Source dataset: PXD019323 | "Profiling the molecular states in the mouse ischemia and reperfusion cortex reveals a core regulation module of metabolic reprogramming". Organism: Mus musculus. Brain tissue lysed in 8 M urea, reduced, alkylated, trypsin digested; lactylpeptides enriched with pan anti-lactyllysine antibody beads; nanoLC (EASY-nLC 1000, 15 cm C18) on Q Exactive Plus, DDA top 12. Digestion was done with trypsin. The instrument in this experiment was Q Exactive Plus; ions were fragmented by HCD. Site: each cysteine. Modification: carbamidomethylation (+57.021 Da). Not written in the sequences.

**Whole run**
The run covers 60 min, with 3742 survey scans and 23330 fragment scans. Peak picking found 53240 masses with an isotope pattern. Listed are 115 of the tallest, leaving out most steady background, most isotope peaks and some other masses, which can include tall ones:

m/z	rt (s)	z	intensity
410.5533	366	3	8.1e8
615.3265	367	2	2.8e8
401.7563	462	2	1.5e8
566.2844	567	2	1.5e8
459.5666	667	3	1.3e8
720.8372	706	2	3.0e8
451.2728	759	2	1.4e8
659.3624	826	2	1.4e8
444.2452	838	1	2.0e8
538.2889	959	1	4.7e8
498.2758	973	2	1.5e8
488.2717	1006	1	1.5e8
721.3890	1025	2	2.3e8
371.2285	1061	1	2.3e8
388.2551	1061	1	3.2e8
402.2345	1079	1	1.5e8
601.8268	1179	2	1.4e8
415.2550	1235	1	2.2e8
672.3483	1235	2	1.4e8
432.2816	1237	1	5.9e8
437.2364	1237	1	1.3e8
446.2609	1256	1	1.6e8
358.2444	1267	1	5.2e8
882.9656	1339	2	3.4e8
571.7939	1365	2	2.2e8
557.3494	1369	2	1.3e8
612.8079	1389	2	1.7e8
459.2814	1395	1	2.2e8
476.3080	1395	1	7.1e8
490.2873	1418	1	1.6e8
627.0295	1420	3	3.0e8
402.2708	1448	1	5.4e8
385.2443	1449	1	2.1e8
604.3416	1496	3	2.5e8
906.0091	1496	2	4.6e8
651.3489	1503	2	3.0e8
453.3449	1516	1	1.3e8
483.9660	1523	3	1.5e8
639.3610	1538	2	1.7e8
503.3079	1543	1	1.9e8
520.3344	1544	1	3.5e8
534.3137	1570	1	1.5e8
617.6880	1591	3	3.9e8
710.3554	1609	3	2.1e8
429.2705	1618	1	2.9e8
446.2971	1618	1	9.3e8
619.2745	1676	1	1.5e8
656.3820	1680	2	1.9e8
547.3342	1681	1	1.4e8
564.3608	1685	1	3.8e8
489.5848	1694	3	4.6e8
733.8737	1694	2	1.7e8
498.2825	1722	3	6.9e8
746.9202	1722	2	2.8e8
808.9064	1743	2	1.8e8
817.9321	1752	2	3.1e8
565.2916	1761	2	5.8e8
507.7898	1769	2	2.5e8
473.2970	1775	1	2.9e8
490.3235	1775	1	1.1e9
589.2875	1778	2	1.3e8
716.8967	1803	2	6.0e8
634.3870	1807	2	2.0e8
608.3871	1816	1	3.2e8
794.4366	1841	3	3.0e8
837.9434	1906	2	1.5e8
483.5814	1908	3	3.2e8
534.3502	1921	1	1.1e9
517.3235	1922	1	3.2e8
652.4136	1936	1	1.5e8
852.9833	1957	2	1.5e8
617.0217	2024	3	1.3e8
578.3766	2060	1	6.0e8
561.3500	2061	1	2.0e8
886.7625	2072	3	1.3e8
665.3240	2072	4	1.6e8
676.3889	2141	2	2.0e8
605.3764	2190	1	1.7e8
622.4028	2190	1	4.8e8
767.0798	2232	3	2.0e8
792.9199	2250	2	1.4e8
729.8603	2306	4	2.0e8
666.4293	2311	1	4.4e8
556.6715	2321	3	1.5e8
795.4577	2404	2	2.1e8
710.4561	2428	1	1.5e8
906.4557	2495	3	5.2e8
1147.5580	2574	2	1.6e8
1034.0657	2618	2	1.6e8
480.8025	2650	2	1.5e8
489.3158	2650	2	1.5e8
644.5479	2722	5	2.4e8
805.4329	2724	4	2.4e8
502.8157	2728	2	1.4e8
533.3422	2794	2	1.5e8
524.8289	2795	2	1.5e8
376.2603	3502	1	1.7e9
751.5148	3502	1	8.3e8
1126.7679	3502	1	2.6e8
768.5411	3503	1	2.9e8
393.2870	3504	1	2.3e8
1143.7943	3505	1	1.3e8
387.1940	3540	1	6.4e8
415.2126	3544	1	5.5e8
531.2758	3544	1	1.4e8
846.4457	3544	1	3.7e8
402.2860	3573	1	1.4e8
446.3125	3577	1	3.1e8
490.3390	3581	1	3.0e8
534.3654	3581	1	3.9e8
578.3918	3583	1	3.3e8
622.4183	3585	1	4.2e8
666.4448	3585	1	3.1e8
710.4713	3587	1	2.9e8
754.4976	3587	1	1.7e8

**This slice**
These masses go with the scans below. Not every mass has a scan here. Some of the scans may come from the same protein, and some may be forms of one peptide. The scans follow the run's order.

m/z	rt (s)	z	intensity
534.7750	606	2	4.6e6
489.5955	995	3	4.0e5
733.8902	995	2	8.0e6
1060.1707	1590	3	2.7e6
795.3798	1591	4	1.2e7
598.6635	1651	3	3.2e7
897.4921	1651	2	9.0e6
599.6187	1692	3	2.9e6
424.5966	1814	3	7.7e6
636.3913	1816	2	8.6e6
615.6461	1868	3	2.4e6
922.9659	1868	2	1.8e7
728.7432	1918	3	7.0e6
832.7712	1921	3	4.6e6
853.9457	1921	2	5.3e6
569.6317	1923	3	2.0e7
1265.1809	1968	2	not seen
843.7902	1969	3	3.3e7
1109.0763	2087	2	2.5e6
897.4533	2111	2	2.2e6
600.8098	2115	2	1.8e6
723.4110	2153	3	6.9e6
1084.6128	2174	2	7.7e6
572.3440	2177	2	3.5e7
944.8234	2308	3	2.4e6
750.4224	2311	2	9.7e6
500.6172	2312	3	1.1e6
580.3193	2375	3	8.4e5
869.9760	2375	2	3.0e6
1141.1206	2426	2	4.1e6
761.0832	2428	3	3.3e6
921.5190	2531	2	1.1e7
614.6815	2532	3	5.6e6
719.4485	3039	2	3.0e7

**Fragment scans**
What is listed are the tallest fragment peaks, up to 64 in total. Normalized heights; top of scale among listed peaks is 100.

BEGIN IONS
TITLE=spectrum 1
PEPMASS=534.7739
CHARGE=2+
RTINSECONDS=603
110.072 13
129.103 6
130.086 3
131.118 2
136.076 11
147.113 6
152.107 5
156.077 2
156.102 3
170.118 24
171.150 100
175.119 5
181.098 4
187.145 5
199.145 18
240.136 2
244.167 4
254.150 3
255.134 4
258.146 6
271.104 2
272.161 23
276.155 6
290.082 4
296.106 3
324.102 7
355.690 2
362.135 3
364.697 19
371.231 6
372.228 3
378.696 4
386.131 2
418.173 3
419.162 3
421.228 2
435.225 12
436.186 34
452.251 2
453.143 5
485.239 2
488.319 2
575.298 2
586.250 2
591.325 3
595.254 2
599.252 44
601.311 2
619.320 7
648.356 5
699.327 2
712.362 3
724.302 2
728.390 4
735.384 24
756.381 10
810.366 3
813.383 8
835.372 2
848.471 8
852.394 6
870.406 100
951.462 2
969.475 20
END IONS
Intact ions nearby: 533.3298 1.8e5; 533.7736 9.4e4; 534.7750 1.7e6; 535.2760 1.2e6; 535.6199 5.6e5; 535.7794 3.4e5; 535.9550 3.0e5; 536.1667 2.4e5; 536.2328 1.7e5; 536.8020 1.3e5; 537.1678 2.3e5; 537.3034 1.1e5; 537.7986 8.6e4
Best hit: VVGK(+86.04)YCEK [0.90]
From: Clathrin heavy chain 1 (Cltc, Q68FD5)
Interpreted peaks: 129.10 y1-H2O | 130.09 y1-NH3 | 136.08 imm. Y | 147.11 y1 | 171.15 a2 | 199.15 b2 | 244.17 internal GK(+86.04)-CO | 258.15 y2-H2O | 272.16 internal GK(+86.04) | 276.16 y2 | 290.08 internal CE | 296.11 internal YC-CO | 324.10 internal YC | 371.23 internal VGK(+86.04) | 418.17 y3-H2O | 419.16 y3-NH3 | 435.23 internal GK(+86.04)Y | 436.19 y3 | 453.14 internal YCE | 485.24 y7²⁺ | 595.25 internal GK(+86.04)YC | 599.25 y4 | 813.38 y5 | 852.39 y6-H2O | 870.41 y6 | 951.46 y7-H2O | 969.48 y7

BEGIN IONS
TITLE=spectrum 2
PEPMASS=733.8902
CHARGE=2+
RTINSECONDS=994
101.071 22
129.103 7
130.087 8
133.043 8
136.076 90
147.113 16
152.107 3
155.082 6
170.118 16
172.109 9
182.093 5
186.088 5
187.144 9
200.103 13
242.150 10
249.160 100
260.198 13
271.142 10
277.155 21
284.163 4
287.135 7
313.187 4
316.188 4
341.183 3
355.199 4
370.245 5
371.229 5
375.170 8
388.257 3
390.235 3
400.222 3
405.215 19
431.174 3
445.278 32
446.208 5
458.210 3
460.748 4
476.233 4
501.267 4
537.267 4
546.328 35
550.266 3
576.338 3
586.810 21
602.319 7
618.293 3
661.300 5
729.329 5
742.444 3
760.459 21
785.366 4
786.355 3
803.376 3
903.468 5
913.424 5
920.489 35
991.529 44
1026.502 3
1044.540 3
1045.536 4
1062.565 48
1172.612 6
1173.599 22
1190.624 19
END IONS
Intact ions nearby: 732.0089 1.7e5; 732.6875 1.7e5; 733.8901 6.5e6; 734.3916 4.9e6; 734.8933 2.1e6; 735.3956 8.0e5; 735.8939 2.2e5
Best hit: YIQAACK(+86.04)TGQIK [0.90]
From: Clathrin heavy chain 1 (Cltc, Q68FD5)
Interpreted peaks: 101.07 imm. Q | 129.10 y1-H2O | 130.09 y1-NH3 | 133.04 imm. C(cam) | 136.08 imm. Y | 147.11 y1 | 172.11 internal QA-CO | 186.09 internal GQ | 200.10 internal QA | 242.15 internal IQ | 249.16 a2 | 260.20 y2 | 271.14 internal QAA | 277.16 b2 | 287.14 internal TGQ | 313.19 internal IQA | 316.19 internal K(+86.04)T | 370.25 y3-H2O | 371.23 y3-NH3 | 375.17 internal CK(+86.04) | 388.26 y3 | 400.22 internal TGQI | 405.22 b3 | 431.17 internal QAAC | 445.28 y4 | 446.21 internal ACK(+86.04) | 460.75 y7²⁺ | 501.27 internal K(+86.04)TGQ | 546.33 y5 | 586.81 y10-H2O²⁺ | 742.44 y6-H2O | 760.46 y6 | 903.47 y7-NH3 | 920.49 y7 | 991.53 y8 | 1045.54 y9-NH3 | 1062.57 y9 | 1172.61 y10-H2O | 1173.60 y10-NH3 | 1190.62 y10

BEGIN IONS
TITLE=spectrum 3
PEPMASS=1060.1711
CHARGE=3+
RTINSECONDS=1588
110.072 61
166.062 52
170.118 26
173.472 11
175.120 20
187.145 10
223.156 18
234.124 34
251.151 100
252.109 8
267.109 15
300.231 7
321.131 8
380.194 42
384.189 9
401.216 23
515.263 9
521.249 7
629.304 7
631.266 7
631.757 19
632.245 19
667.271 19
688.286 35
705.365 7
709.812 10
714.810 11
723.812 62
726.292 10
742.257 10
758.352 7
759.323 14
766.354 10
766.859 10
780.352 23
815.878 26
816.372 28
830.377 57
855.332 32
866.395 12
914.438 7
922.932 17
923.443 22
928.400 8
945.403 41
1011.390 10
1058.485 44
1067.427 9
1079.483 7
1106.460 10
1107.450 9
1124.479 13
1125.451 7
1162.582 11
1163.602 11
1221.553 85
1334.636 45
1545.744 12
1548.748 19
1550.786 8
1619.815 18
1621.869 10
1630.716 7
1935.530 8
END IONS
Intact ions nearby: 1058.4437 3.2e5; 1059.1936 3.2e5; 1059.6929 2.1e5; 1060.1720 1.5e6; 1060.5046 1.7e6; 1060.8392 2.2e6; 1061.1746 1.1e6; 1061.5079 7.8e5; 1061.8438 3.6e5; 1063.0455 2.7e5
Best hit: IHEGCEEPATHNALAK(+86.04)IYIDSNNNPER [0.90]
From: Clathrin heavy chain 1 (Cltc, Q68FD5)
Interpreted peaks: 110.07 imm. H | 175.12 y1 | 223.16 a2 | 251.15 b2 | 252.11 internal HN | 267.11 internal HE | 380.19 b3 | 384.19 y3-NH3 | 401.22 y3 | 515.26 y4 | 521.25 internal PATHN | 629.30 y5 | 631.27 b11²⁺ | 688.29 b12²⁺ | 714.81 b13-H2O²⁺ | 723.81 b13²⁺ | 726.29 b6 | 780.35 b14²⁺ | 815.88 b15²⁺ | 830.38 y7 | 855.33 b7 | 914.44 b16-NH3²⁺ | 922.93 b16²⁺ | 945.40 y8 | 1058.49 y9 | 1106.46 b10-H2O | 1124.48 b10 | 1162.58 y20²⁺ | 1221.55 y10 | 1334.64 y11 | 1548.75 y12 | 1619.82 y13 | 1630.72 b15

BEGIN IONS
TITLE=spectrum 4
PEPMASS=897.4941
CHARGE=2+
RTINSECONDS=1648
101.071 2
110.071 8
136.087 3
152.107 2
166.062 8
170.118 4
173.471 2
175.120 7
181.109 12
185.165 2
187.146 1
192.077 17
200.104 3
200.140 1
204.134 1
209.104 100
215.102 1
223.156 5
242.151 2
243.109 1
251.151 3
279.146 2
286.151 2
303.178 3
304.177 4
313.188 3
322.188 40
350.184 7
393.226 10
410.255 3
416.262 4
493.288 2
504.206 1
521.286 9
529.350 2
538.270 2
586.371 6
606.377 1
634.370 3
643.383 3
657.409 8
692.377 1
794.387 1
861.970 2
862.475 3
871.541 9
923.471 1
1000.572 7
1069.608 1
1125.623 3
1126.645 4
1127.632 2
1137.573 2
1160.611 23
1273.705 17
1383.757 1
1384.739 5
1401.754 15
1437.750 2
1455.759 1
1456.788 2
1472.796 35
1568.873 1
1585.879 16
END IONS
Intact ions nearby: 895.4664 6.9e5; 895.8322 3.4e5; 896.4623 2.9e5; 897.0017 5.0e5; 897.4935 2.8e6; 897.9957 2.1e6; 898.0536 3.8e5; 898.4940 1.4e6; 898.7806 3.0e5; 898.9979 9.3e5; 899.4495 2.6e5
Best hit: AHIAQLCEK(+86.04)AGLLQR [0.90]
From: Clathrin heavy chain 1 (Cltc, Q68FD5)
Interpreted peaks: 101.07 imm. Q | 110.07 imm. H | 175.12 y1 | 181.11 a2 | 200.10 internal AQ | 209.10 b2 | 223.16 internal HI-CO | 242.15 internal QL | 251.15 internal HI | 286.15 y2-NH3 | 303.18 y2 | 304.18 b3-H2O | 313.19 internal IAQ | 322.19 b3 | 393.23 b4 | 416.26 y3 | 493.29 a5 | 521.29 b5 | 529.35 y4 | 586.37 y5 | 606.38 a6 | 634.37 b6 | 657.41 y6 | 692.38 y11-H2O²⁺ | 861.97 y14²⁺ | 862.48 y14²⁺ isotope | 871.54 y7 | 1000.57 y8 | 1137.57 b9 | 1160.61 y9 | 1273.71 y10 | 1383.76 y11-H2O | 1384.74 y11-NH3 | 1401.75 y11 | 1455.76 y12-NH3 | 1472.80 y12 | 1568.87 y13-NH3 | 1585.88 y13

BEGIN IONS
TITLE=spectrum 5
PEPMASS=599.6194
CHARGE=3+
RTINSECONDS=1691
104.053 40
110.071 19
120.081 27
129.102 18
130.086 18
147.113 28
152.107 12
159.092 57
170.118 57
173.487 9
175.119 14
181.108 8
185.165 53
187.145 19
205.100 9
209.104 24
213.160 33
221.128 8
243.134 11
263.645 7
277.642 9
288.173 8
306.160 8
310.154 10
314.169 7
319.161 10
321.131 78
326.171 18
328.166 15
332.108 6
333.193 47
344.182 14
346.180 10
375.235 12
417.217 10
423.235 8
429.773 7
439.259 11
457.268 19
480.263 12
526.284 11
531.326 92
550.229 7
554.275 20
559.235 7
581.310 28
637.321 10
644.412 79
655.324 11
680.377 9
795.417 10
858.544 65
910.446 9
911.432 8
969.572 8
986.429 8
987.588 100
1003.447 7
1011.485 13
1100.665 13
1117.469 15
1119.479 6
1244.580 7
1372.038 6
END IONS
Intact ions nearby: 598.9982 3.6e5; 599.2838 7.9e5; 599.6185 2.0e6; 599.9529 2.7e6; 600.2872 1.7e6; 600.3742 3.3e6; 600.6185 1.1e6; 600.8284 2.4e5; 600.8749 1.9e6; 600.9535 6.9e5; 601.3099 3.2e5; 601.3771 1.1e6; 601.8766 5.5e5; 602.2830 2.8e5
Best hit: MK(+86.04)AHTMTDDVTFWK [0.80]
From: Clathrin heavy chain 1 (Cltc, Q68FD5), if the peptide is right
Interpreted peaks: 104.05 imm. M | 110.07 imm. H | 120.08 imm. F | 129.10 y1-H2O | 130.09 y1-NH3 | 147.11 y1 | 159.09 imm. W | 277.64 b4²⁺ | 310.15 internal AHT | 319.16 b5-H2O²⁺ | 328.17 b5²⁺ | 332.11 internal TDD | 333.19 y2 | 346.18 b2 | 417.22 b3 | 423.24 internal K(+86.04)AH | 480.26 y3 | 526.28 a4 | 550.23 b9-H2O²⁺ | 554.28 b4 | 559.24 b9²⁺ | 581.31 y4 | 637.32 b5-H2O | 655.32 b5 | 680.38 y5 | 1011.49 y8 | 1117.47 b9

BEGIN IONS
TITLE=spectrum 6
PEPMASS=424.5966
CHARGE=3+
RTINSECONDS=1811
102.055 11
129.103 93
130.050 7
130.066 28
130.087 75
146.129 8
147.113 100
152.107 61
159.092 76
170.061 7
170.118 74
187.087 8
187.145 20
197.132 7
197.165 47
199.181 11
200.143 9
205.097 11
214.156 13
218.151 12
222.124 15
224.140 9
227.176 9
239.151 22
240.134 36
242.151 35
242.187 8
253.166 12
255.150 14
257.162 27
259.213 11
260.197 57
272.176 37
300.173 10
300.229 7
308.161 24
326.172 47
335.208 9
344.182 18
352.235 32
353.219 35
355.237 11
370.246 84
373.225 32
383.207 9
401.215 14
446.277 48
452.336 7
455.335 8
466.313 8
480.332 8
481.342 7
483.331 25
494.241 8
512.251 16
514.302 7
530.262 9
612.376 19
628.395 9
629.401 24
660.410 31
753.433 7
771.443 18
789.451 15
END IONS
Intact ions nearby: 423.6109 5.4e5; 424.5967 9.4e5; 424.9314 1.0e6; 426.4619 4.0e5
Best hit: KQLLEK(+86.04)WLK [0.90]
From: Clathrin heavy chain 1 (Cltc, Q68FD5)
Interpreted peaks: 102.06 imm. E | 129.10 y1-H2O | 130.09 y1-NH3 | 147.11 y1 | 159.09 imm. W | 199.18 internal LL-CO | 214.16 internal QL-CO | 227.18 internal LL | 239.15 b2-H2O | 240.13 b2-NH3 | 242.15 internal QL | 242.19 y2-H2O | 257.16 b2 | 260.20 y2 | 272.18 internal WL-CO | 300.17 internal WL | 326.17 internal EK(+86.04)-H2O | 344.18 internal EK(+86.04) | 352.24 b3-H2O | 353.22 b3-NH3 | 355.24 internal QLL | 370.25 b3 | 446.28 y3 | 455.34 a4 | 483.33 b4 | 512.25 internal EK(+86.04)W-H2O | 514.30 internal K(+86.04)WL | 530.26 internal EK(+86.04)W | 612.38 b5 | 660.41 y4 | 771.44 y5-H2O | 789.45 y5

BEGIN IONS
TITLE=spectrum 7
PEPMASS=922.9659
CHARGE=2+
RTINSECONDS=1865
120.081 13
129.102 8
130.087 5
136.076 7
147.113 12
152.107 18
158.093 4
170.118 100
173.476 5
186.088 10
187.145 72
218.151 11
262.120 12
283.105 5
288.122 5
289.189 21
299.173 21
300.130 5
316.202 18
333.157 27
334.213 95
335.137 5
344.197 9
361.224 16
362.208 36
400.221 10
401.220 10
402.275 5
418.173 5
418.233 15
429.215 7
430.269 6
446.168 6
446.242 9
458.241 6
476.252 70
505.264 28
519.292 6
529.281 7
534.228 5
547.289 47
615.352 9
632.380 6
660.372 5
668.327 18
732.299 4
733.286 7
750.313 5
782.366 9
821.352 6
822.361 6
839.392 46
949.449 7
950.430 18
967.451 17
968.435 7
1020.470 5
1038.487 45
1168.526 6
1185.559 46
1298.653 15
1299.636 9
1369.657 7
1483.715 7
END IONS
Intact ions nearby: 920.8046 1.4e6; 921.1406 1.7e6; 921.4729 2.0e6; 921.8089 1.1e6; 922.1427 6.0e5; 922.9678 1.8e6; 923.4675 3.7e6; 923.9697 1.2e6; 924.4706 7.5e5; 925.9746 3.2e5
Best hit: K(+86.04)FNALFAQGNYSEAAK [0.90]
From: Clathrin heavy chain 1 (Cltc, Q68FD5)
Interpreted peaks: 120.08 imm. F | 129.10 y1-H2O | 130.09 y1-NH3 | 136.08 imm. Y | 147.11 y1 | 158.09 internal NA-CO | 186.09 internal NA | 187.15 a1 | 218.15 y2 | 262.12 internal FN | 288.12 internal SEA | 289.19 y3 | 299.17 internal NAL | 300.13 internal QGN | 333.16 internal FNA | 334.21 a2 | 335.14 internal GNY | 344.20 b2-H2O | 362.21 b2 | 400.22 y4-H2O | 418.23 y4 | 446.24 internal FNAL | 458.24 b3-H2O | 476.25 b3 | 505.26 y5 | 519.29 a4 | 529.28 b4-H2O | 547.29 b4 | 632.38 a5 | 660.37 b5 | 668.33 y6 | 782.37 y7 | 822.36 y8-NH3 | 839.39 y8 | 949.45 y9-H2O | 950.43 y9-NH3 | 967.45 y9 | 1020.47 y10-H2O | 1038.49 y10 | 1168.53 y11-NH3 | 1185.56 y11 | 1298.65 y12 | 1483.72 y14

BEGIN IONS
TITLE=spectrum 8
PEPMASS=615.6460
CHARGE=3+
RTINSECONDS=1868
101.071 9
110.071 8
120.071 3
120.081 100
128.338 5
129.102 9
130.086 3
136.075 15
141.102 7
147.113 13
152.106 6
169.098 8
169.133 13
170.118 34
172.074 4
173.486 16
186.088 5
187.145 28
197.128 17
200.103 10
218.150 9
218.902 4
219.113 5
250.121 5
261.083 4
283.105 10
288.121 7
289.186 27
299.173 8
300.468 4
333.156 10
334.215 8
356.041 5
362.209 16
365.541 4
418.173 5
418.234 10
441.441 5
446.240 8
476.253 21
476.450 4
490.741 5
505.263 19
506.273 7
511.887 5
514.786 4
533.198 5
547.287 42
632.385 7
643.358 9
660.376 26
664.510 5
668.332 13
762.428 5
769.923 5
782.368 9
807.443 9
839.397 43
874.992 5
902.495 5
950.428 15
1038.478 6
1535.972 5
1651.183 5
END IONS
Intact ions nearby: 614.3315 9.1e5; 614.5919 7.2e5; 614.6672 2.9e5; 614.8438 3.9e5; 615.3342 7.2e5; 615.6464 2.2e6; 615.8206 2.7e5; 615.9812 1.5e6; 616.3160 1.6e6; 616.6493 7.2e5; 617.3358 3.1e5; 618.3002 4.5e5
Same neutral mass as scan 7, in a different charge state and at about the same time. The peaks in common include scan 7's y2, y3, y4, y5, y6, y7, y8 and y10.
Best hit: K(+86.04)FNALFAQGNYSEAAK [0.90]
From: Clathrin heavy chain 1 (Cltc, Q68FD5)
Interpreted peaks: 101.07 imm. Q | 120.08 imm. F | 129.10 y1-H2O | 130.09 y1-NH3 | 136.08 imm. Y | 147.11 y1 | 172.07 internal GN | 186.09 internal NA | 187.15 a1 | 200.10 internal AQ | 218.15 y2 | 219.11 internal FA | 288.12 internal SEA | 289.19 y3 | 299.17 internal NAL | 333.16 internal FNA | 334.22 a2 | 362.21 b2 | 418.23 y4 | 446.24 internal FNAL | 476.25 b3 | 505.26 y5 | 547.29 b4 | 643.36 b5-NH3 | 660.38 b5 | 668.33 y6 | 782.37 y7 | 807.44 b6 | 839.40 y8 | 950.43 y9-NH3 | 1038.48 y10

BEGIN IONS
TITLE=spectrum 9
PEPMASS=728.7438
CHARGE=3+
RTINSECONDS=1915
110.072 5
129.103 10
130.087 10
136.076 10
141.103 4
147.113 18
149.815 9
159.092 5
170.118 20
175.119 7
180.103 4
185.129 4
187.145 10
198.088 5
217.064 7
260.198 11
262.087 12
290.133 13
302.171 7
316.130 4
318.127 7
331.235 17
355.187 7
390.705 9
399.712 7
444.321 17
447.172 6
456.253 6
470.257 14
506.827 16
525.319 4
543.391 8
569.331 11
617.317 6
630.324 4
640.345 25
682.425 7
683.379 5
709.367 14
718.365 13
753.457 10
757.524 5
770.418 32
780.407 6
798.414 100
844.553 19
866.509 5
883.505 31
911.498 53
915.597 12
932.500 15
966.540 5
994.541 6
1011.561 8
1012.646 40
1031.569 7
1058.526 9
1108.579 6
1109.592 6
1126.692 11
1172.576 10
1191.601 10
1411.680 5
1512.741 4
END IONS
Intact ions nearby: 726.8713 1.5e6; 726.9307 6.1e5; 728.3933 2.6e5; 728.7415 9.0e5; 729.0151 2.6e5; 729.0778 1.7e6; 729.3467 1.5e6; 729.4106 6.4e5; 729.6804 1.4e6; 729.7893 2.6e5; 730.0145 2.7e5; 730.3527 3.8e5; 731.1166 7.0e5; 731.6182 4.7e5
Best hit: RPISADSAIM(+15.99)NPASK(+86.04)VIALK [0.90]
From: Clathrin heavy chain 1 (Cltc, Q68FD5)
Interpreted peaks: 129.10 y1-H2O | 130.09 y1-NH3 | 147.11 y1 | 175.12 b3-H2O²⁺ | 185.13 internal AI | 260.20 y2 | 262.09 internal M(+15.99)N | 302.17 internal SK(+86.04) | 331.24 y3 | 355.19 b7-H2O²⁺ | 390.71 b8-H2O²⁺ | 399.71 b8²⁺ | 444.32 y4 | 456.25 b9²⁺ | 506.83 y9²⁺ | 525.32 b5 | 543.39 y5 | 569.33 internal PASK(+86.04)V | 640.35 b6 | 709.37 b7-H2O | 757.52 y6 | 770.42 a8 | 780.41 b8-H2O | 798.41 b8 | 844.55 y7 | 883.51 a9 | 911.50 b9 | 915.60 y8 | 994.54 b10-CH4SO | 1012.65 y9 | 1058.53 b10 | 1108.58 b11-CH4SO | 1109.59 b11-CH4SO isotope | 1126.69 y10 | 1172.58 b11

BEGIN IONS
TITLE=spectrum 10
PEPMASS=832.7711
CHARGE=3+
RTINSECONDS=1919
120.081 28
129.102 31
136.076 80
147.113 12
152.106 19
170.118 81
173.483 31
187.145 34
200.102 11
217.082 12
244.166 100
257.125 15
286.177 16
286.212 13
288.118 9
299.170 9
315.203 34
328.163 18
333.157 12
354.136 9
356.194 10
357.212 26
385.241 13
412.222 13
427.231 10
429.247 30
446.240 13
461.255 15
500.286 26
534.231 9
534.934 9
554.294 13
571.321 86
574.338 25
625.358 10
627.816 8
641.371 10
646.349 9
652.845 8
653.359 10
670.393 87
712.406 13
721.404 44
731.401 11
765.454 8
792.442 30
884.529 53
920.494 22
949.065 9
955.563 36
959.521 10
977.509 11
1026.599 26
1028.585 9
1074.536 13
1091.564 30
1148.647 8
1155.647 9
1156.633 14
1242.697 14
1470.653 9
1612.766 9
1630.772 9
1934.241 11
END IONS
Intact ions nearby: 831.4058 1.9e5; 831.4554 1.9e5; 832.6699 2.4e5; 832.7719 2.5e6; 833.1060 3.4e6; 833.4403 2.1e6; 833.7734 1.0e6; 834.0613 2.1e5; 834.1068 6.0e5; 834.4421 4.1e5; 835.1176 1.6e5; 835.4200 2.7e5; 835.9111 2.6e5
Best hit: KFNALFAQGNYSEAAK(+86.04)VAANAPK [0.90]
From: Clathrin heavy chain 1 (Cltc, Q68FD5)
Interpreted peaks: 120.08 imm. F | 129.10 y1-H2O | 136.08 imm. Y | 147.11 y1 | 200.10 internal AQ | 217.08 internal SE | 244.17 y2 | 257.13 internal AQG | 286.18 internal AK(+86.04) | 288.12 internal SEA | 299.17 internal NAL | 315.20 y3 | 328.16 internal AANA | 333.16 internal FNA | 356.19 internal VAAN | 357.21 internal AAK(+86.04) | 412.22 y4-NH3 | 429.25 y4 | 446.24 internal FNAL | 461.26 b4 | 500.29 y5 | 554.29 y6-NH3 | 571.32 y6 | 574.34 b5 | 627.82 b11²⁺ | 653.36 y7-NH3 | 670.39 y7 | 721.40 b6 | 792.44 b7 | 884.53 y8 | 920.49 b8 | 955.56 y9 | 959.52 b9-H2O | 977.51 b9 | 1026.60 y10 | 1074.54 b10-NH3 | 1091.56 b10 | 1155.65 y11 | 1612.77 b15

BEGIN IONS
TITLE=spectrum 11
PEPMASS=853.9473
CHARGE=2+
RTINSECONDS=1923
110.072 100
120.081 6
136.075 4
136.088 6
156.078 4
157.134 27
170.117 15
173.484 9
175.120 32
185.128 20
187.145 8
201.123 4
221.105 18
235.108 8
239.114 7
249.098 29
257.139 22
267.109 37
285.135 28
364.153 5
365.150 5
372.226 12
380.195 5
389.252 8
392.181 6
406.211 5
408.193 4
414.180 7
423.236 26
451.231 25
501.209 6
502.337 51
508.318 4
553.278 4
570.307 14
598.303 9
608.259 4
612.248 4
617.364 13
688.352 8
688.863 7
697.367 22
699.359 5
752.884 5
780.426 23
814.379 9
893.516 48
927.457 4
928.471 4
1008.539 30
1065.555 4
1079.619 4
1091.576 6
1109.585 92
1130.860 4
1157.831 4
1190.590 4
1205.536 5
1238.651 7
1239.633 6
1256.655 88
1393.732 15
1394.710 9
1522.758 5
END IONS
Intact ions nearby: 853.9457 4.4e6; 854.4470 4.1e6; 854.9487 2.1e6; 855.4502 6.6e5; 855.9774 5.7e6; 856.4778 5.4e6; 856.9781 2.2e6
Best hit: ALEHFTDLYDIK(+86.04)R [0.90]
From: Clathrin heavy chain 1 (Cltc, Q68FD5)
Interpreted peaks: 110.07 imm. H | 120.08 imm. F | 136.08 imm. Y | 157.13 a2 | 175.12 y1 | 185.13 b2 | 239.11 internal EH-CO | 249.10 internal EH-H2O | 257.14 internal HF-CO | 267.11 internal EH | 285.14 internal HF | 364.15 internal FTD | 372.23 y2-NH3 | 380.20 internal LEH | 389.25 y2 | 392.18 internal DLY | 414.18 internal EHF | 423.24 a4 | 451.23 b4 | 501.21 internal HFTD | 502.34 y3 | 570.31 a5 | 598.30 b5 | 617.36 y4 | 688.35 y10-H2O²⁺ | 697.37 y10²⁺ | 752.88 y11-H2O²⁺ | 780.43 y5 | 814.38 b7 | 893.52 y6 | 927.46 b8 | 1008.54 y7 | 1091.58 y8-H2O | 1109.59 y8 | 1238.65 y9-H2O | 1239.63 y9-NH3 | 1256.66 y9 | 1522.76 y11

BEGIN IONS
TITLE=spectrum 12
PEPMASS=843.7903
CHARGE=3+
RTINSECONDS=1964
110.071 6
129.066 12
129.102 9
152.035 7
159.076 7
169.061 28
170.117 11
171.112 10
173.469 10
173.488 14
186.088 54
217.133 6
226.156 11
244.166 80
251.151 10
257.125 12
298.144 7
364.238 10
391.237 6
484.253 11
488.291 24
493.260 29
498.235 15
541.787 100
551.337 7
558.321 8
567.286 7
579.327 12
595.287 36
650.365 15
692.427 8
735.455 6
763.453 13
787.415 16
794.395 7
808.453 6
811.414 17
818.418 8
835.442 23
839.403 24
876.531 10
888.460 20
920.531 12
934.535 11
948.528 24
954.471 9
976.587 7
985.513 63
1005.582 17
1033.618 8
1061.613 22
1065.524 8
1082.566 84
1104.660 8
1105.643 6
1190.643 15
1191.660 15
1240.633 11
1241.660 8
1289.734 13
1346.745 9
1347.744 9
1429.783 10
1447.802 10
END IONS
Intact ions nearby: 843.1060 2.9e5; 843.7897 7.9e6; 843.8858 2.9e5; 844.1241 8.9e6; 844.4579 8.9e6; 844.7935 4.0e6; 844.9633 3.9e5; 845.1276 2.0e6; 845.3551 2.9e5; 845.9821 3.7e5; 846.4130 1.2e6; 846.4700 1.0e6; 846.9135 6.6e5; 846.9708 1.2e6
Best hit: GQAGGK(+86.04)LHIIEVGTPPTGNQPFPK [0.90]
From: Clathrin heavy chain 1 (Cltc, Q68FD5)
Interpreted peaks: 110.07 imm. H | 129.07 internal AG | 129.10 y1-H2O | 159.08 internal GT | 169.06 b2-NH3 | 186.09 b2 | 226.16 y2-H2O | 244.17 y2 | 251.15 internal LH | 257.13 b3 | 364.24 internal LHI | 391.24 y3 | 484.25 y9-H2O²⁺ | 488.29 y4 | 493.26 y9²⁺ | 498.24 internal PTGNQ | 541.79 y10²⁺ | 567.29 b6-H2O | 595.29 internal PPTGNQ | 787.42 y7 | 818.42 b8-NH3 | 835.44 b8 | 888.46 y8 | 920.53 a9 | 948.53 b9 | 985.51 y9 | 1033.62 a10 | 1061.61 b10 | 1082.57 y10 | 1240.63 y12 | 1289.73 b12 | 1346.75 b13 | 1347.74 b13 isotope | 1429.78 b14-H2O | 1447.80 b14

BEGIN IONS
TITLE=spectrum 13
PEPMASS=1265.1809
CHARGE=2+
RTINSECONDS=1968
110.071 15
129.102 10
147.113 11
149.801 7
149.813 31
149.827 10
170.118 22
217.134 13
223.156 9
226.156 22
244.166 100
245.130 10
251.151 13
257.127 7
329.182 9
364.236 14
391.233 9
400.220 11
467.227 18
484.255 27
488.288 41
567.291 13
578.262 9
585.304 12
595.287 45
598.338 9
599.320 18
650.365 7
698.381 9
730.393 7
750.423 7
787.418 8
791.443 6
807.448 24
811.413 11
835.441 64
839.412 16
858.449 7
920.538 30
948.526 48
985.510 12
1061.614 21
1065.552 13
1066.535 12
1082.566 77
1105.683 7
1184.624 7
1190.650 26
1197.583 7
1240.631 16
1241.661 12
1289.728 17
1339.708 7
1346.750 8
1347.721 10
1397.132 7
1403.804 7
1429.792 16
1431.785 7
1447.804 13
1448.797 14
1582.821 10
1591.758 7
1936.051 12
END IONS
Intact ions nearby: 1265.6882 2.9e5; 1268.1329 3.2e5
Same neutral mass as scan 12, in a different charge state and at about the same time. Shared peaks include scan 12's b14, y2, y3, y4, y7, y9, y10 and y12.
Best hit: GQAGGK(+86.04)LHIIEVGTPPTGNQPFPK [0.90]
From: Clathrin heavy chain 1 (Cltc, Q68FD5)
Interpreted peaks: 110.07 imm. H | 129.10 y1-H2O | 147.11 y1 | 217.13 internal PF-CO | 223.16 internal LH-CO | 226.16 y2-H2O | 244.17 y2 | 245.13 internal PF | 251.15 internal LH | 257.13 b3 | 329.18 internal GGK(+86.04) | 364.24 internal LHI | 391.23 y3 | 400.22 internal AGGK(+86.04) | 467.23 internal PPTGN | 488.29 y4 | 567.29 b6-H2O | 585.30 b6 | 595.29 internal PPTGNQ | 599.32 y5-NH3 | 698.38 b7 | 730.39 y6 | 787.42 y7 | 807.45 a8 | 835.44 b8 | 920.54 a9 | 948.53 b9 | 985.51 y9 | 1061.61 b10 | 1065.55 y10-NH3 | 1082.57 y10 | 1190.65 b11 | 1240.63 y12 | 1289.73 b12 | 1339.71 y13 | 1346.75 b13 | 1429.79 b14-H2O | 1447.80 b14 | 1448.80 b14 isotope

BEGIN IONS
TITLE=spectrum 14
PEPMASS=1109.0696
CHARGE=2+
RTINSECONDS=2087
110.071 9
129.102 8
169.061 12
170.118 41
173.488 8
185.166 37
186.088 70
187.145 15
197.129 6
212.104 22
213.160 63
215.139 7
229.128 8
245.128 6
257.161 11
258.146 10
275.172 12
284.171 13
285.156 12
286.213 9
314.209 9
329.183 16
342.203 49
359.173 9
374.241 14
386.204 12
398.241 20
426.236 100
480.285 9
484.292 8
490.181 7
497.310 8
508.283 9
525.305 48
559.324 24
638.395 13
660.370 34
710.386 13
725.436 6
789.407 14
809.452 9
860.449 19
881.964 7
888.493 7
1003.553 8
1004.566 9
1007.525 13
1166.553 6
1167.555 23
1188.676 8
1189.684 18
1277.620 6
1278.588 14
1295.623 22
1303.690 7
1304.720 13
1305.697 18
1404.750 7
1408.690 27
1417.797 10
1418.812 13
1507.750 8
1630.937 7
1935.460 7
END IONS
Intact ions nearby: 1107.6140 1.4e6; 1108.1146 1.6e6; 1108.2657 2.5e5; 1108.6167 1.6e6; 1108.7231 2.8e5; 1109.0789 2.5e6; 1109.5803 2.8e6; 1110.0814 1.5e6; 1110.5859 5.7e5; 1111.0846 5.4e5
Best hit: ANVPNK(+86.04)VIQCFAETGQVQK [0.90]
From: Clathrin heavy chain 1 (Cltc, Q68FD5)
Interpreted peaks: 129.10 y1-H2O | 169.06 b2-NH3 | 186.09 b2 | 257.16 a3 | 258.15 y2-NH3 | 275.17 y2 | 285.16 b3 | 374.24 y3 | 386.20 internal TGQV | 426.24 internal PNK(+86.04) | 484.29 y4-H2O | 525.31 internal VPNK(+86.04) | 559.32 y5 | 660.37 y6 | 710.39 b6 | 789.41 y7 | 809.45 b7 | 860.45 y8 | 1007.53 y9 | 1167.56 y10 | 1278.59 y11-NH3 | 1295.62 y11 | 1408.69 y12 | 1507.75 y13

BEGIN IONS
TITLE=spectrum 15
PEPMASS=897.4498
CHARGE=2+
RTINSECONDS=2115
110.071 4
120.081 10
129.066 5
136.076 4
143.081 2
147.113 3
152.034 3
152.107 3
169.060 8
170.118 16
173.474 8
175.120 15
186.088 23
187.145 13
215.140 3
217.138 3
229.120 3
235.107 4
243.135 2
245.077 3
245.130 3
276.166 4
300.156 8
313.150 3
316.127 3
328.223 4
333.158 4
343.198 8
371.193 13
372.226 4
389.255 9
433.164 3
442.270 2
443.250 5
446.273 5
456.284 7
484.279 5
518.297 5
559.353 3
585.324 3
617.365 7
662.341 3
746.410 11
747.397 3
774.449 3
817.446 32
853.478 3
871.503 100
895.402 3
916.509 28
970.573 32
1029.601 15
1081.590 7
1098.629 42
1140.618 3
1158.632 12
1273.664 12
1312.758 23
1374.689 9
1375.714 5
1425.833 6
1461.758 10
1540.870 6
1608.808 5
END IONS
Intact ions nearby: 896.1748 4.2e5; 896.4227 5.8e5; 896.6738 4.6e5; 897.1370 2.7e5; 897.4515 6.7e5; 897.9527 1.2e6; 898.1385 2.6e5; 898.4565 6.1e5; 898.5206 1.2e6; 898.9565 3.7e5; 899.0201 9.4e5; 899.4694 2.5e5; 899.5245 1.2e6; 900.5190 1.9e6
Best hit: GQFSTDELVAEVEK(+86.04)R [0.90]
From: Clathrin heavy chain 1 (Cltc, Q68FD5)
Interpreted peaks: 120.08 imm. F | 169.06 b2-NH3 | 175.12 y1 | 186.09 b2 | 300.16 internal VAE | 316.13 b3-NH3 | 333.16 b3 | 372.23 y2-NH3 | 389.26 y2 | 443.25 internal VEK(+86.04) | 518.30 y3 | 617.37 y4 | 746.41 y5 | 817.45 y6 | 916.51 y7 | 1029.60 y8 | 1140.62 y9-H2O | 1158.63 y9 | 1273.66 y10 | 1461.76 y12 | 1608.81 y13

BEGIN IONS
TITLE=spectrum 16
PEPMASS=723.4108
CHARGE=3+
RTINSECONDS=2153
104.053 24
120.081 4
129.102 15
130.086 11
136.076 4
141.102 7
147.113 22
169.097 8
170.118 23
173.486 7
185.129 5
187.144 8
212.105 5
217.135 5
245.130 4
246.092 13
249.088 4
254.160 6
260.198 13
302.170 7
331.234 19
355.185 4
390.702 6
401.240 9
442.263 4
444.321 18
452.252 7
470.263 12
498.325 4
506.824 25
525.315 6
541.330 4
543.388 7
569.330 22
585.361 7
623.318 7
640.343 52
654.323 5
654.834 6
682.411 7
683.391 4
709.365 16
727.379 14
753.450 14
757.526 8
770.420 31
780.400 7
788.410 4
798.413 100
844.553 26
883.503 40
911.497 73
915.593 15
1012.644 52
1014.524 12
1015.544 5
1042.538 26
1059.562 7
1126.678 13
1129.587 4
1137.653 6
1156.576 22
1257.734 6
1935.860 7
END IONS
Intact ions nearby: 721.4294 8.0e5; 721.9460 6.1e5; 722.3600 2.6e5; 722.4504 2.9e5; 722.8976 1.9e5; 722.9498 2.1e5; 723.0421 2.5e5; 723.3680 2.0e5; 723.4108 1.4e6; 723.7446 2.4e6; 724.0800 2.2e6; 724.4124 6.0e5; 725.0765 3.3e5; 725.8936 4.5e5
Compared with scan 9, this peptide measures about 16.00 Da lighter. The peaks in common include scan 9's y4, y5, y6, y7, y8, y9, y9²⁺ and y10. Shifted by that mass: scan 9's b10 to 1042.54, b11 to 1156.58.
Best hit: RPISADSAIMNPASK(+86.04)VIALK [0.90]
From: Clathrin heavy chain 1 (Cltc, Q68FD5)
Interpreted peaks: 104.05 imm. M | 129.10 y1-H2O | 130.09 y1-NH3 | 141.10 internal PA-CO | 147.11 y1 | 169.10 internal PA | 185.13 internal AI | 212.11 internal NP | 245.13 internal IM | 246.09 internal MN | 254.16 b2 | 260.20 y2 | 302.17 internal SK(+86.04) | 331.23 y3 | 355.19 b7-H2O²⁺ | 390.70 b8-H2O²⁺ | 401.24 internal SK(+86.04)V | 444.32 y4 | 470.26 internal PASK(+86.04) | 506.82 y9²⁺ | 525.32 b5 | 543.39 y5 | 569.33 internal PASK(+86.04)V | 623.32 b6-NH3 | 640.34 b6 | 654.32 b13-NH3²⁺ | 682.41 internal PASK(+86.04)VI | 709.37 b7-H2O | 727.38 b7 | 757.53 y6 | 770.42 a8 | 780.40 b8-H2O | 798.41 b8 | 844.55 y7 | 883.50 a9 | 911.50 b9 | 915.59 y8 | 1012.64 y9 | 1042.54 b10 | 1126.68 y10 | 1156.58 b11 | 1257.73 y11

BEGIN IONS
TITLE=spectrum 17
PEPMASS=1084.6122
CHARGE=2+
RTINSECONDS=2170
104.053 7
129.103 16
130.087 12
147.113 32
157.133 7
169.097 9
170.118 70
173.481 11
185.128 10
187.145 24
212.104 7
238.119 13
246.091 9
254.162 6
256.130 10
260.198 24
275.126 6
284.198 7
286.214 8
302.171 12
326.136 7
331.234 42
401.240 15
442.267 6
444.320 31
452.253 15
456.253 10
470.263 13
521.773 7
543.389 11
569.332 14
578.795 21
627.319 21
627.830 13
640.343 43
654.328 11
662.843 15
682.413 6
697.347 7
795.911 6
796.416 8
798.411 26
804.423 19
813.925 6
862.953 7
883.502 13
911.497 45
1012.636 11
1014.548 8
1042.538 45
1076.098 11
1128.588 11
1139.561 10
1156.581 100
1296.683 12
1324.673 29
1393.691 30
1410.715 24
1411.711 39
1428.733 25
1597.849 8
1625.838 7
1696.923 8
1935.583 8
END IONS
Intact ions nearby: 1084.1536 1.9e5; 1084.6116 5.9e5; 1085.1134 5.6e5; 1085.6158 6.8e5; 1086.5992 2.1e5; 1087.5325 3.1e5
The same neutral mass as scan 16, at another charge and at about the same time. The peaks in common include scan 16's b10, b11, y1, y2, y3, y4, y5 and y9.
Best hit: RPISADSAIMNPASK(+86.04)VIALK [0.90]
From: Clathrin heavy chain 1 (Cltc, Q68FD5)
Interpreted peaks: 104.05 imm. M | 129.10 y1-H2O | 130.09 y1-NH3 | 147.11 y1 | 157.13 internal AI-CO | 169.10 internal PA | 185.13 internal AI | 212.10 internal NP | 238.12 internal PAS-H2O | 246.09 internal MN | 254.16 b2 | 256.13 internal PAS | 260.20 y2 | 284.20 internal VIA | 302.17 internal SK(+86.04) | 331.23 y3 | 401.24 internal SK(+86.04)V | 444.32 y4 | 470.26 internal PASK(+86.04) | 521.77 b10²⁺ | 543.39 y5 | 569.33 internal PASK(+86.04)V | 578.80 b11²⁺ | 627.32 b12²⁺ | 640.34 b6 | 654.33 b13-NH3²⁺ | 662.84 b13²⁺ | 682.41 internal PASK(+86.04)VI | 697.35 b14-H2O²⁺ | 798.41 b8 | 804.42 b15-H2O²⁺ | 862.95 b16²⁺ | 883.50 a9 | 911.50 b9 | 1012.64 y9 | 1014.55 a10 | 1042.54 b10 | 1076.10 precursor-NH3²⁺ | 1128.59 a11 | 1139.56 b11-NH3 | 1156.58 b11 | 1296.68 a13 | 1324.67 b13 | 1393.69 b14-H2O | 1411.71 b14 | 1597.85 a15 | 1625.84 b15 | 1696.92 y16-H2O

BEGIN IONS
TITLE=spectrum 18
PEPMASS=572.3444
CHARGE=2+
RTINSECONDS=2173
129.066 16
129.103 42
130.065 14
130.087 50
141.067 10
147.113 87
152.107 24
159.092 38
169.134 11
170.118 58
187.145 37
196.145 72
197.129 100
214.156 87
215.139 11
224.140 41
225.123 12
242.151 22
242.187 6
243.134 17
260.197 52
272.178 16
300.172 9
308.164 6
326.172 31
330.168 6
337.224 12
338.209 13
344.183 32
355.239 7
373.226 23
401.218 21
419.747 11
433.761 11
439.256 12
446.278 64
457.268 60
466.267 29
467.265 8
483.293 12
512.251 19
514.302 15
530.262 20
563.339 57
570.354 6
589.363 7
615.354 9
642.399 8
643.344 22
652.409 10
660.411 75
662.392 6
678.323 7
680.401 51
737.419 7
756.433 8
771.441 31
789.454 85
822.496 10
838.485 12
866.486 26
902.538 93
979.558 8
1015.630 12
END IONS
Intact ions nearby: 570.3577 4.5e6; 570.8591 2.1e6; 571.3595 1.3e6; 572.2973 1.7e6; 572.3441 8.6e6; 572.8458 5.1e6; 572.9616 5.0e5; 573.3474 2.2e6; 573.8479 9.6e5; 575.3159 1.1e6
Compared with scan 6, the neutral mass is about 128.09 Da lighter. The peaks in common include scan 6's y1, y2, y3, y4 and y5. Moved by the same mass: scan 6's b3 to 242.15 (b2 here), b4 to 355.24 (b3 here).
Best hit: QLLEK(+86.04)WLK [0.90]
From: Clathrin heavy chain 1 (Cltc, Q68FD5)
Interpreted peaks: 129.10 y1-H2O | 130.09 y1-NH3 | 147.11 y1 | 159.09 imm. W | 214.16 a2 | 215.14 internal LE-CO | 224.14 b2-H2O | 225.12 b2-NH3 | 242.15 b2 | 242.19 y2-H2O | 243.13 internal LE | 260.20 y2 | 272.18 internal WL-CO | 300.17 internal WL | 326.17 internal EK(+86.04)-H2O | 337.22 b3-H2O | 338.21 b3-NH3 | 344.18 internal EK(+86.04) | 355.24 b3 | 373.23 internal K(+86.04)W-CO | 401.22 internal K(+86.04)W | 439.26 internal LEK(+86.04)-H2O | 446.28 y3 | 457.27 internal LEK(+86.04) | 466.27 b4-H2O | 512.25 internal EK(+86.04)W-H2O | 514.30 internal K(+86.04)WL | 530.26 internal EK(+86.04)W | 563.34 precursor-H2O²⁺ | 570.35 internal LLEK(+86.04) | 642.40 y4-H2O | 643.34 internal LEK(+86.04)W | 660.41 y4 | 680.40 b5-H2O | 771.44 y5-H2O | 789.45 y5 | 866.49 b6-H2O | 902.54 y6 | 979.56 b7-H2O | 1015.63 y7

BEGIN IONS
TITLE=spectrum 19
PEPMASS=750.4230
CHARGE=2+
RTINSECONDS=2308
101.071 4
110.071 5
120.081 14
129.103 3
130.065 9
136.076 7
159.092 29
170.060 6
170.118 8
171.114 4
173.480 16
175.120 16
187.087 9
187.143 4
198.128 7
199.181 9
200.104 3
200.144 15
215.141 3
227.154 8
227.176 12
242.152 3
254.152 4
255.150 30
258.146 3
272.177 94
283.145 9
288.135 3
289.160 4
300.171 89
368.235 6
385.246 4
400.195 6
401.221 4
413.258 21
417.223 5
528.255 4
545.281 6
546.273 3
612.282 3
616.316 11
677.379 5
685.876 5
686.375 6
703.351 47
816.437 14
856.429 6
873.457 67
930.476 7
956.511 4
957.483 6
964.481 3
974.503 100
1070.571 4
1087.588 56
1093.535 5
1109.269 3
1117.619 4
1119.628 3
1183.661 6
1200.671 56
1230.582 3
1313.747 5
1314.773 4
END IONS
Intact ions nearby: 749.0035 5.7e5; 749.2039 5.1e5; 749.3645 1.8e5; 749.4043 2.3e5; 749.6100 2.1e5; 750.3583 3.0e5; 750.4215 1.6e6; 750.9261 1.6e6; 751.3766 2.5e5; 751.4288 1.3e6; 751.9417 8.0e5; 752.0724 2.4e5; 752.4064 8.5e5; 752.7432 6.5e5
Best hit: WLLLTGISAQQNR [0.99]
From: Clathrin heavy chain 1 (Cltc, Q68FD5)
Interpreted peaks: 101.07 imm. Q | 159.09 imm. W | 171.11 internal GI | 175.12 y1 | 187.14 internal LT-CO | 199.18 internal LL-CO | 200.10 internal AQ | 215.14 internal LT | 227.18 internal LL | 258.15 internal GIS | 272.18 a2 | 289.16 y2 | 300.17 b2 | 385.25 internal LLTG | 400.20 y3-NH3 | 413.26 b3 | 417.22 y3 | 528.26 y4-NH3 | 545.28 y4 | 616.32 y5 | 703.35 y6 | 816.44 y7 | 856.43 y8-NH3 | 873.46 y8 | 957.48 y9-NH3 | 974.50 y9 | 1070.57 y10-NH3 | 1087.59 y10 | 1200.67 y11 | 1313.75 y12

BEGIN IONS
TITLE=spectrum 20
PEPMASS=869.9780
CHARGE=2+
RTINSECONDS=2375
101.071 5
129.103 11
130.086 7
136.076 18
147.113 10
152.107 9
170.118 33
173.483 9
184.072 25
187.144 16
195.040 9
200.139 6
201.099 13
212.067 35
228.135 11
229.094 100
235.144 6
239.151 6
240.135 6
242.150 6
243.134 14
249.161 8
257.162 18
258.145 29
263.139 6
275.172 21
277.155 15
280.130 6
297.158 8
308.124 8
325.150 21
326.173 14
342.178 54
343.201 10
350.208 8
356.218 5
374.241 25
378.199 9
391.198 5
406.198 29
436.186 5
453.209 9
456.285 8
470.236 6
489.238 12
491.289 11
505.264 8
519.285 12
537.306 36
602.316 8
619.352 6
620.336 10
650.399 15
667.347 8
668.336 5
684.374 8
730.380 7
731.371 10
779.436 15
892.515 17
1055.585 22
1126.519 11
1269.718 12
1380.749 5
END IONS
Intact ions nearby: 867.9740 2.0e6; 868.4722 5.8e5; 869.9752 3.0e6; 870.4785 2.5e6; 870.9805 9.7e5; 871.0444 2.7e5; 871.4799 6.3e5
Best hit: NNLQK(+86.04)YIEIYVQK [0.90]
From: Clathrin heavy chain 1 (Cltc, Q68FD5)
Interpreted peaks: 101.07 imm. Q | 129.10 y1-H2O | 130.09 y1-NH3 | 136.08 imm. Y | 147.11 y1 | 200.14 internal NL-CO | 201.10 a2 | 212.07 b2-NH3 | 228.14 internal NL | 229.09 b2 | 235.14 internal YV-CO | 242.15 internal LQ | 243.13 internal IE | 249.16 internal YI-CO | 257.16 y2-H2O | 258.15 y2-NH3 | 263.14 internal YV | 275.17 y2 | 277.16 internal YI | 325.15 b3-NH3 | 342.18 b3 | 343.20 internal QK(+86.04) | 356.22 internal IEI | 374.24 y3 | 391.20 internal YVQ | 406.20 internal YIE | 453.21 b4-NH3 | 456.29 internal LQK(+86.04) | 470.24 b4 | 491.29 internal K(+86.04)YI | 519.29 y8-H2O²⁺ | 537.31 y4 | 619.35 internal LQK(+86.04)Y | 620.34 internal K(+86.04)YIE | 650.40 y5 | 667.35 b5-NH3 | 684.37 b5 | 779.44 y6 | 892.52 y7 | 1055.59 y8 | 1269.72 y9 | 1380.75 y10-NH3

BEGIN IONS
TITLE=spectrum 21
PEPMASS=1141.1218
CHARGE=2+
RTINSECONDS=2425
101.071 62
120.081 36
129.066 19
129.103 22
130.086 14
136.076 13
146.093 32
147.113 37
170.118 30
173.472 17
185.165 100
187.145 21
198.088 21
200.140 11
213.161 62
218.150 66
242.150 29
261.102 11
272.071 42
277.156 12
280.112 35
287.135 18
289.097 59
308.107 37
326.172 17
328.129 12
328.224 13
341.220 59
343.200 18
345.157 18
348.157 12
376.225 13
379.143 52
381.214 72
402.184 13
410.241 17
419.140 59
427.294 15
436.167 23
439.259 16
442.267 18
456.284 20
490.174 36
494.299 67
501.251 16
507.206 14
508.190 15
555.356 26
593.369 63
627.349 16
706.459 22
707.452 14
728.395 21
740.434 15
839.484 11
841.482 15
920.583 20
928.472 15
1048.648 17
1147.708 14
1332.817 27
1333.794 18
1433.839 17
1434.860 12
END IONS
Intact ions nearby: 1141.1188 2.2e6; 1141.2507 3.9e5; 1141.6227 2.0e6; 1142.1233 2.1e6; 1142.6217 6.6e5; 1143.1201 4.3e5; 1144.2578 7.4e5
Best hit: VIQCFAETGQVQK(+86.04)IVLYAK [0.90]
From: Clathrin heavy chain 1 (Cltc, Q68FD5)
Interpreted peaks: 101.07 imm. Q | 120.08 imm. F | 129.10 y1-H2O | 130.09 y1-NH3 | 136.08 imm. Y | 147.11 y1 | 185.17 a2 | 200.14 y2-H2O | 213.16 b2 | 218.15 y2 | 287.14 internal TGQ | 341.22 b3 | 348.16 internal FAE | 376.23 internal VLY | 379.14 internal CFA | 381.21 y3 | 402.18 internal IQC | 427.29 internal K(+86.04)IV | 436.17 internal QCF | 442.27 internal VQK(+86.04) | 456.28 internal QK(+86.04)I | 494.30 y4 | 501.25 b4 | 507.21 internal QCFA | 508.19 internal CFAE | 555.36 internal VQK(+86.04)I | 593.37 y5 | 706.46 y6 | 920.58 y7 | 1048.65 y8 | 1147.71 y9 | 1433.84 y12

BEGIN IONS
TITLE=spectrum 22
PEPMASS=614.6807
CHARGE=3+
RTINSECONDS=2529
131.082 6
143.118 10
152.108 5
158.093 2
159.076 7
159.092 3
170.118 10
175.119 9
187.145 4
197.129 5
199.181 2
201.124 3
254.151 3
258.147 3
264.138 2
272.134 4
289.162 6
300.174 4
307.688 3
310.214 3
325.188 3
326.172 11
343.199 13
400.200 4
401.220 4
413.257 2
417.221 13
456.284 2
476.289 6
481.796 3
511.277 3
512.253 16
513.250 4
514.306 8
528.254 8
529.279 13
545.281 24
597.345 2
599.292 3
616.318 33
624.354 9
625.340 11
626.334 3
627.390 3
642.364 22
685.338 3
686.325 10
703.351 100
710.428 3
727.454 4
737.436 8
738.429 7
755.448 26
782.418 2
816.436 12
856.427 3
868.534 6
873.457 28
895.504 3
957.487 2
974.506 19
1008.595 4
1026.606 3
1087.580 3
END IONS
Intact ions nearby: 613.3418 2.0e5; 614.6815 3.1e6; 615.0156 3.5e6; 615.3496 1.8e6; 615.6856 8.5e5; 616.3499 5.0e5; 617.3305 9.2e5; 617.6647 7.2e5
Compared with scan 19, this peptide measures about 342.19 Da heavier. Recurring here: that scan's y3, y4, y5, y6, y7, y8, y9 and y10. Moved by the same mass: scan 19's b2 to 642.36 (b4 here), b3 to 755.45 (b5 here).
Best hit: QK(+86.04)WLLLTGISAQQNR [0.90]
From: Clathrin heavy chain 1 (Cltc, Q68FD5)
Interpreted peaks: 131.08 internal TG-CO | 158.09 y1-NH3 | 159.08 internal TG | 159.09 imm. W | 175.12 y1 | 201.12 internal IS | 258.15 internal GIS | 272.13 y2-NH3 | 289.16 y2 | 300.17 internal WL | 325.19 b2-H2O | 326.17 b2-NH3 | 343.20 b2 | 400.20 y3-NH3 | 401.22 internal K(+86.04)W | 413.26 internal WLL | 417.22 y3 | 476.29 b7-H2O²⁺ | 512.25 b3-NH3 | 514.31 internal K(+86.04)WL | 528.25 y4-NH3 | 529.28 b3 | 545.28 y4 | 599.29 y5-NH3 | 616.32 y5 | 624.35 b4-H2O | 625.34 b4-NH3 | 627.39 internal K(+86.04)WLL | 642.36 b4 | 685.34 y6-H2O | 686.33 y6-NH3 | 703.35 y6 | 727.45 a5 | 737.44 b5-H2O | 738.43 b5-NH3 | 755.45 b5 | 816.44 y7 | 856.43 y8-NH3 | 868.53 b6 | 873.46 y8 | 957.49 y9-NH3 | 974.51 y9 | 1008.60 b8-H2O | 1026.61 b8 | 1087.58 y10

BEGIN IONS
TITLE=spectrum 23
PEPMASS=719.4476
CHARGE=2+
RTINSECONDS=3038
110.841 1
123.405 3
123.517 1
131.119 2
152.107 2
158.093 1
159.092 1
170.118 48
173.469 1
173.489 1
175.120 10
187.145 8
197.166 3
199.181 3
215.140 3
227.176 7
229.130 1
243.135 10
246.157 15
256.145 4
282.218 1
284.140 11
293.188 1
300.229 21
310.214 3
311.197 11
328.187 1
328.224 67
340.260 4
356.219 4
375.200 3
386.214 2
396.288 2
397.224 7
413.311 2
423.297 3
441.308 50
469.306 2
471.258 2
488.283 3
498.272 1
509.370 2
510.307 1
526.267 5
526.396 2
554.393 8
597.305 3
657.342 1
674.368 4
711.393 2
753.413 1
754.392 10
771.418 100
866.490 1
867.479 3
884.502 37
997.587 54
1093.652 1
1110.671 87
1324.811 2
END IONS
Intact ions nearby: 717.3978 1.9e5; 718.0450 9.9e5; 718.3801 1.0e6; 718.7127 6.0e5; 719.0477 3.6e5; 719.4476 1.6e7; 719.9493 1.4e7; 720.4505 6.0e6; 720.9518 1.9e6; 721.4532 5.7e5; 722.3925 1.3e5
Best hit: LK(+86.04)LLLPWLEAR [0.90]
From: Clathrin heavy chain 1 (Cltc, Q68FD5)
Interpreted peaks: 158.09 y1-NH3 | 159.09 imm. W | 175.12 y1 | 199.18 internal LL-CO | 215.14 internal LE-CO | 227.18 internal LL | 229.13 y2-NH3 | 243.14 internal LE | 246.16 y2 | 256.15 internal PW-CO | 284.14 internal PW | 300.23 a2 | 310.21 b2-H2O | 311.20 b2-NH3 | 328.22 b2 | 340.26 internal LLL | 375.20 y3 | 386.21 y6²⁺ | 397.22 internal LPW | 413.31 a3 | 423.30 b3-H2O | 441.31 b3 | 471.26 y4-NH3 | 488.28 y4 | 510.31 internal LLPW | 526.27 internal PWLE | 526.40 a4 | 554.39 b4 | 597.31 internal PWLEA | 657.34 y5-NH3 | 674.37 y5 | 753.41 y6-H2O | 754.39 y6-NH3 | 771.42 y6 | 866.49 y7-H2O | 867.48 y7-NH3 | 884.50 y7 | 997.59 y8 | 1093.65 y9-NH3 | 1110.67 y9 | 1324.81 y10

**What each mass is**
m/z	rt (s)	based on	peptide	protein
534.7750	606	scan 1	VVGK(+86.04)YCEK	Cltc
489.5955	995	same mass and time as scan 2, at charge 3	YIQAACK(+86.04)TGQIK	Cltc
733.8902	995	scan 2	YIQAACK(+86.04)TGQIK	Cltc
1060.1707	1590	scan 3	IHEGCEEPATHNALAK(+86.04)IYIDSNNNPER	Cltc
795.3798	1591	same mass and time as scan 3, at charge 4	IHEGCEEPATHNALAK(+86.04)IYIDSNNNPER	Cltc
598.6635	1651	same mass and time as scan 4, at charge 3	AHIAQLCEK(+86.04)AGLLQR	Cltc
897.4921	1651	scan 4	AHIAQLCEK(+86.04)AGLLQR	Cltc
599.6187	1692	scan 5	MK(+86.04)AHTMTDDVTFWK (uncertain)	Cltc, if the peptide is right
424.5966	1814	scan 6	KQLLEK(+86.04)WLK	Cltc
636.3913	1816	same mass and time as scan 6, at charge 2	KQLLEK(+86.04)WLK	Cltc
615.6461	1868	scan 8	K(+86.04)FNALFAQGNYSEAAK	Cltc
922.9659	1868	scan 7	K(+86.04)FNALFAQGNYSEAAK	Cltc
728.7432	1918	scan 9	RPISADSAIM(+15.99)NPASK(+86.04)VIALK	Cltc
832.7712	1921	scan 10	KFNALFAQGNYSEAAK(+86.04)VAANAPK	Cltc
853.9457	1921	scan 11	ALEHFTDLYDIK(+86.04)R	Cltc
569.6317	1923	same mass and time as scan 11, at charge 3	ALEHFTDLYDIK(+86.04)R	Cltc
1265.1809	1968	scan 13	GQAGGK(+86.04)LHIIEVGTPPTGNQPFPK	Cltc
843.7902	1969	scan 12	GQAGGK(+86.04)LHIIEVGTPPTGNQPFPK	Cltc
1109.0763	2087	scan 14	ANVPNK(+86.04)VIQCFAETGQVQK	Cltc
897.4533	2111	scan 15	GQFSTDELVAEVEK(+86.04)R	Cltc
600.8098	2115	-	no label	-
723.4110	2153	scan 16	RPISADSAIMNPASK(+86.04)VIALK	Cltc
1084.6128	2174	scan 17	RPISADSAIMNPASK(+86.04)VIALK	Cltc
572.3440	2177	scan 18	QLLEK(+86.04)WLK	Cltc
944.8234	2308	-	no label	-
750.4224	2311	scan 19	WLLLTGISAQQNR	Cltc
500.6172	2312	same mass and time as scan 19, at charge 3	WLLLTGISAQQNR	Cltc
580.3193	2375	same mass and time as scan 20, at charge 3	NNLQK(+86.04)YIEIYVQK	Cltc
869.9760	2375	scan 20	NNLQK(+86.04)YIEIYVQK	Cltc
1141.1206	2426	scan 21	VIQCFAETGQVQK(+86.04)IVLYAK	Cltc
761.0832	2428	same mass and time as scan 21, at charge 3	VIQCFAETGQVQK(+86.04)IVLYAK	Cltc
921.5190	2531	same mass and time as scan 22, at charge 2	QK(+86.04)WLLLTGISAQQNR	Cltc
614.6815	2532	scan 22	QK(+86.04)WLLLTGISAQQNR	Cltc
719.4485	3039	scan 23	LK(+86.04)LLLPWLEAR	Cltc

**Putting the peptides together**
- Scans 1, 2, 3, 4, 6, 7, 8, 9, 10, 11, 12, 13, 14, 15, 16, 17, 18, 19, 20, 21, 22 and 23: 18 peptides of Clathrin heavy chain 1 (Cltc, Q68FD5). These scans cover residues 64-83, 162-176, 222-245, 367-389, 445-453, 482-506, 611-638, 731-742, 794-806, 838-852, 855-892 and 904-911 of its 1675 residues. Scan 5 may belong here too.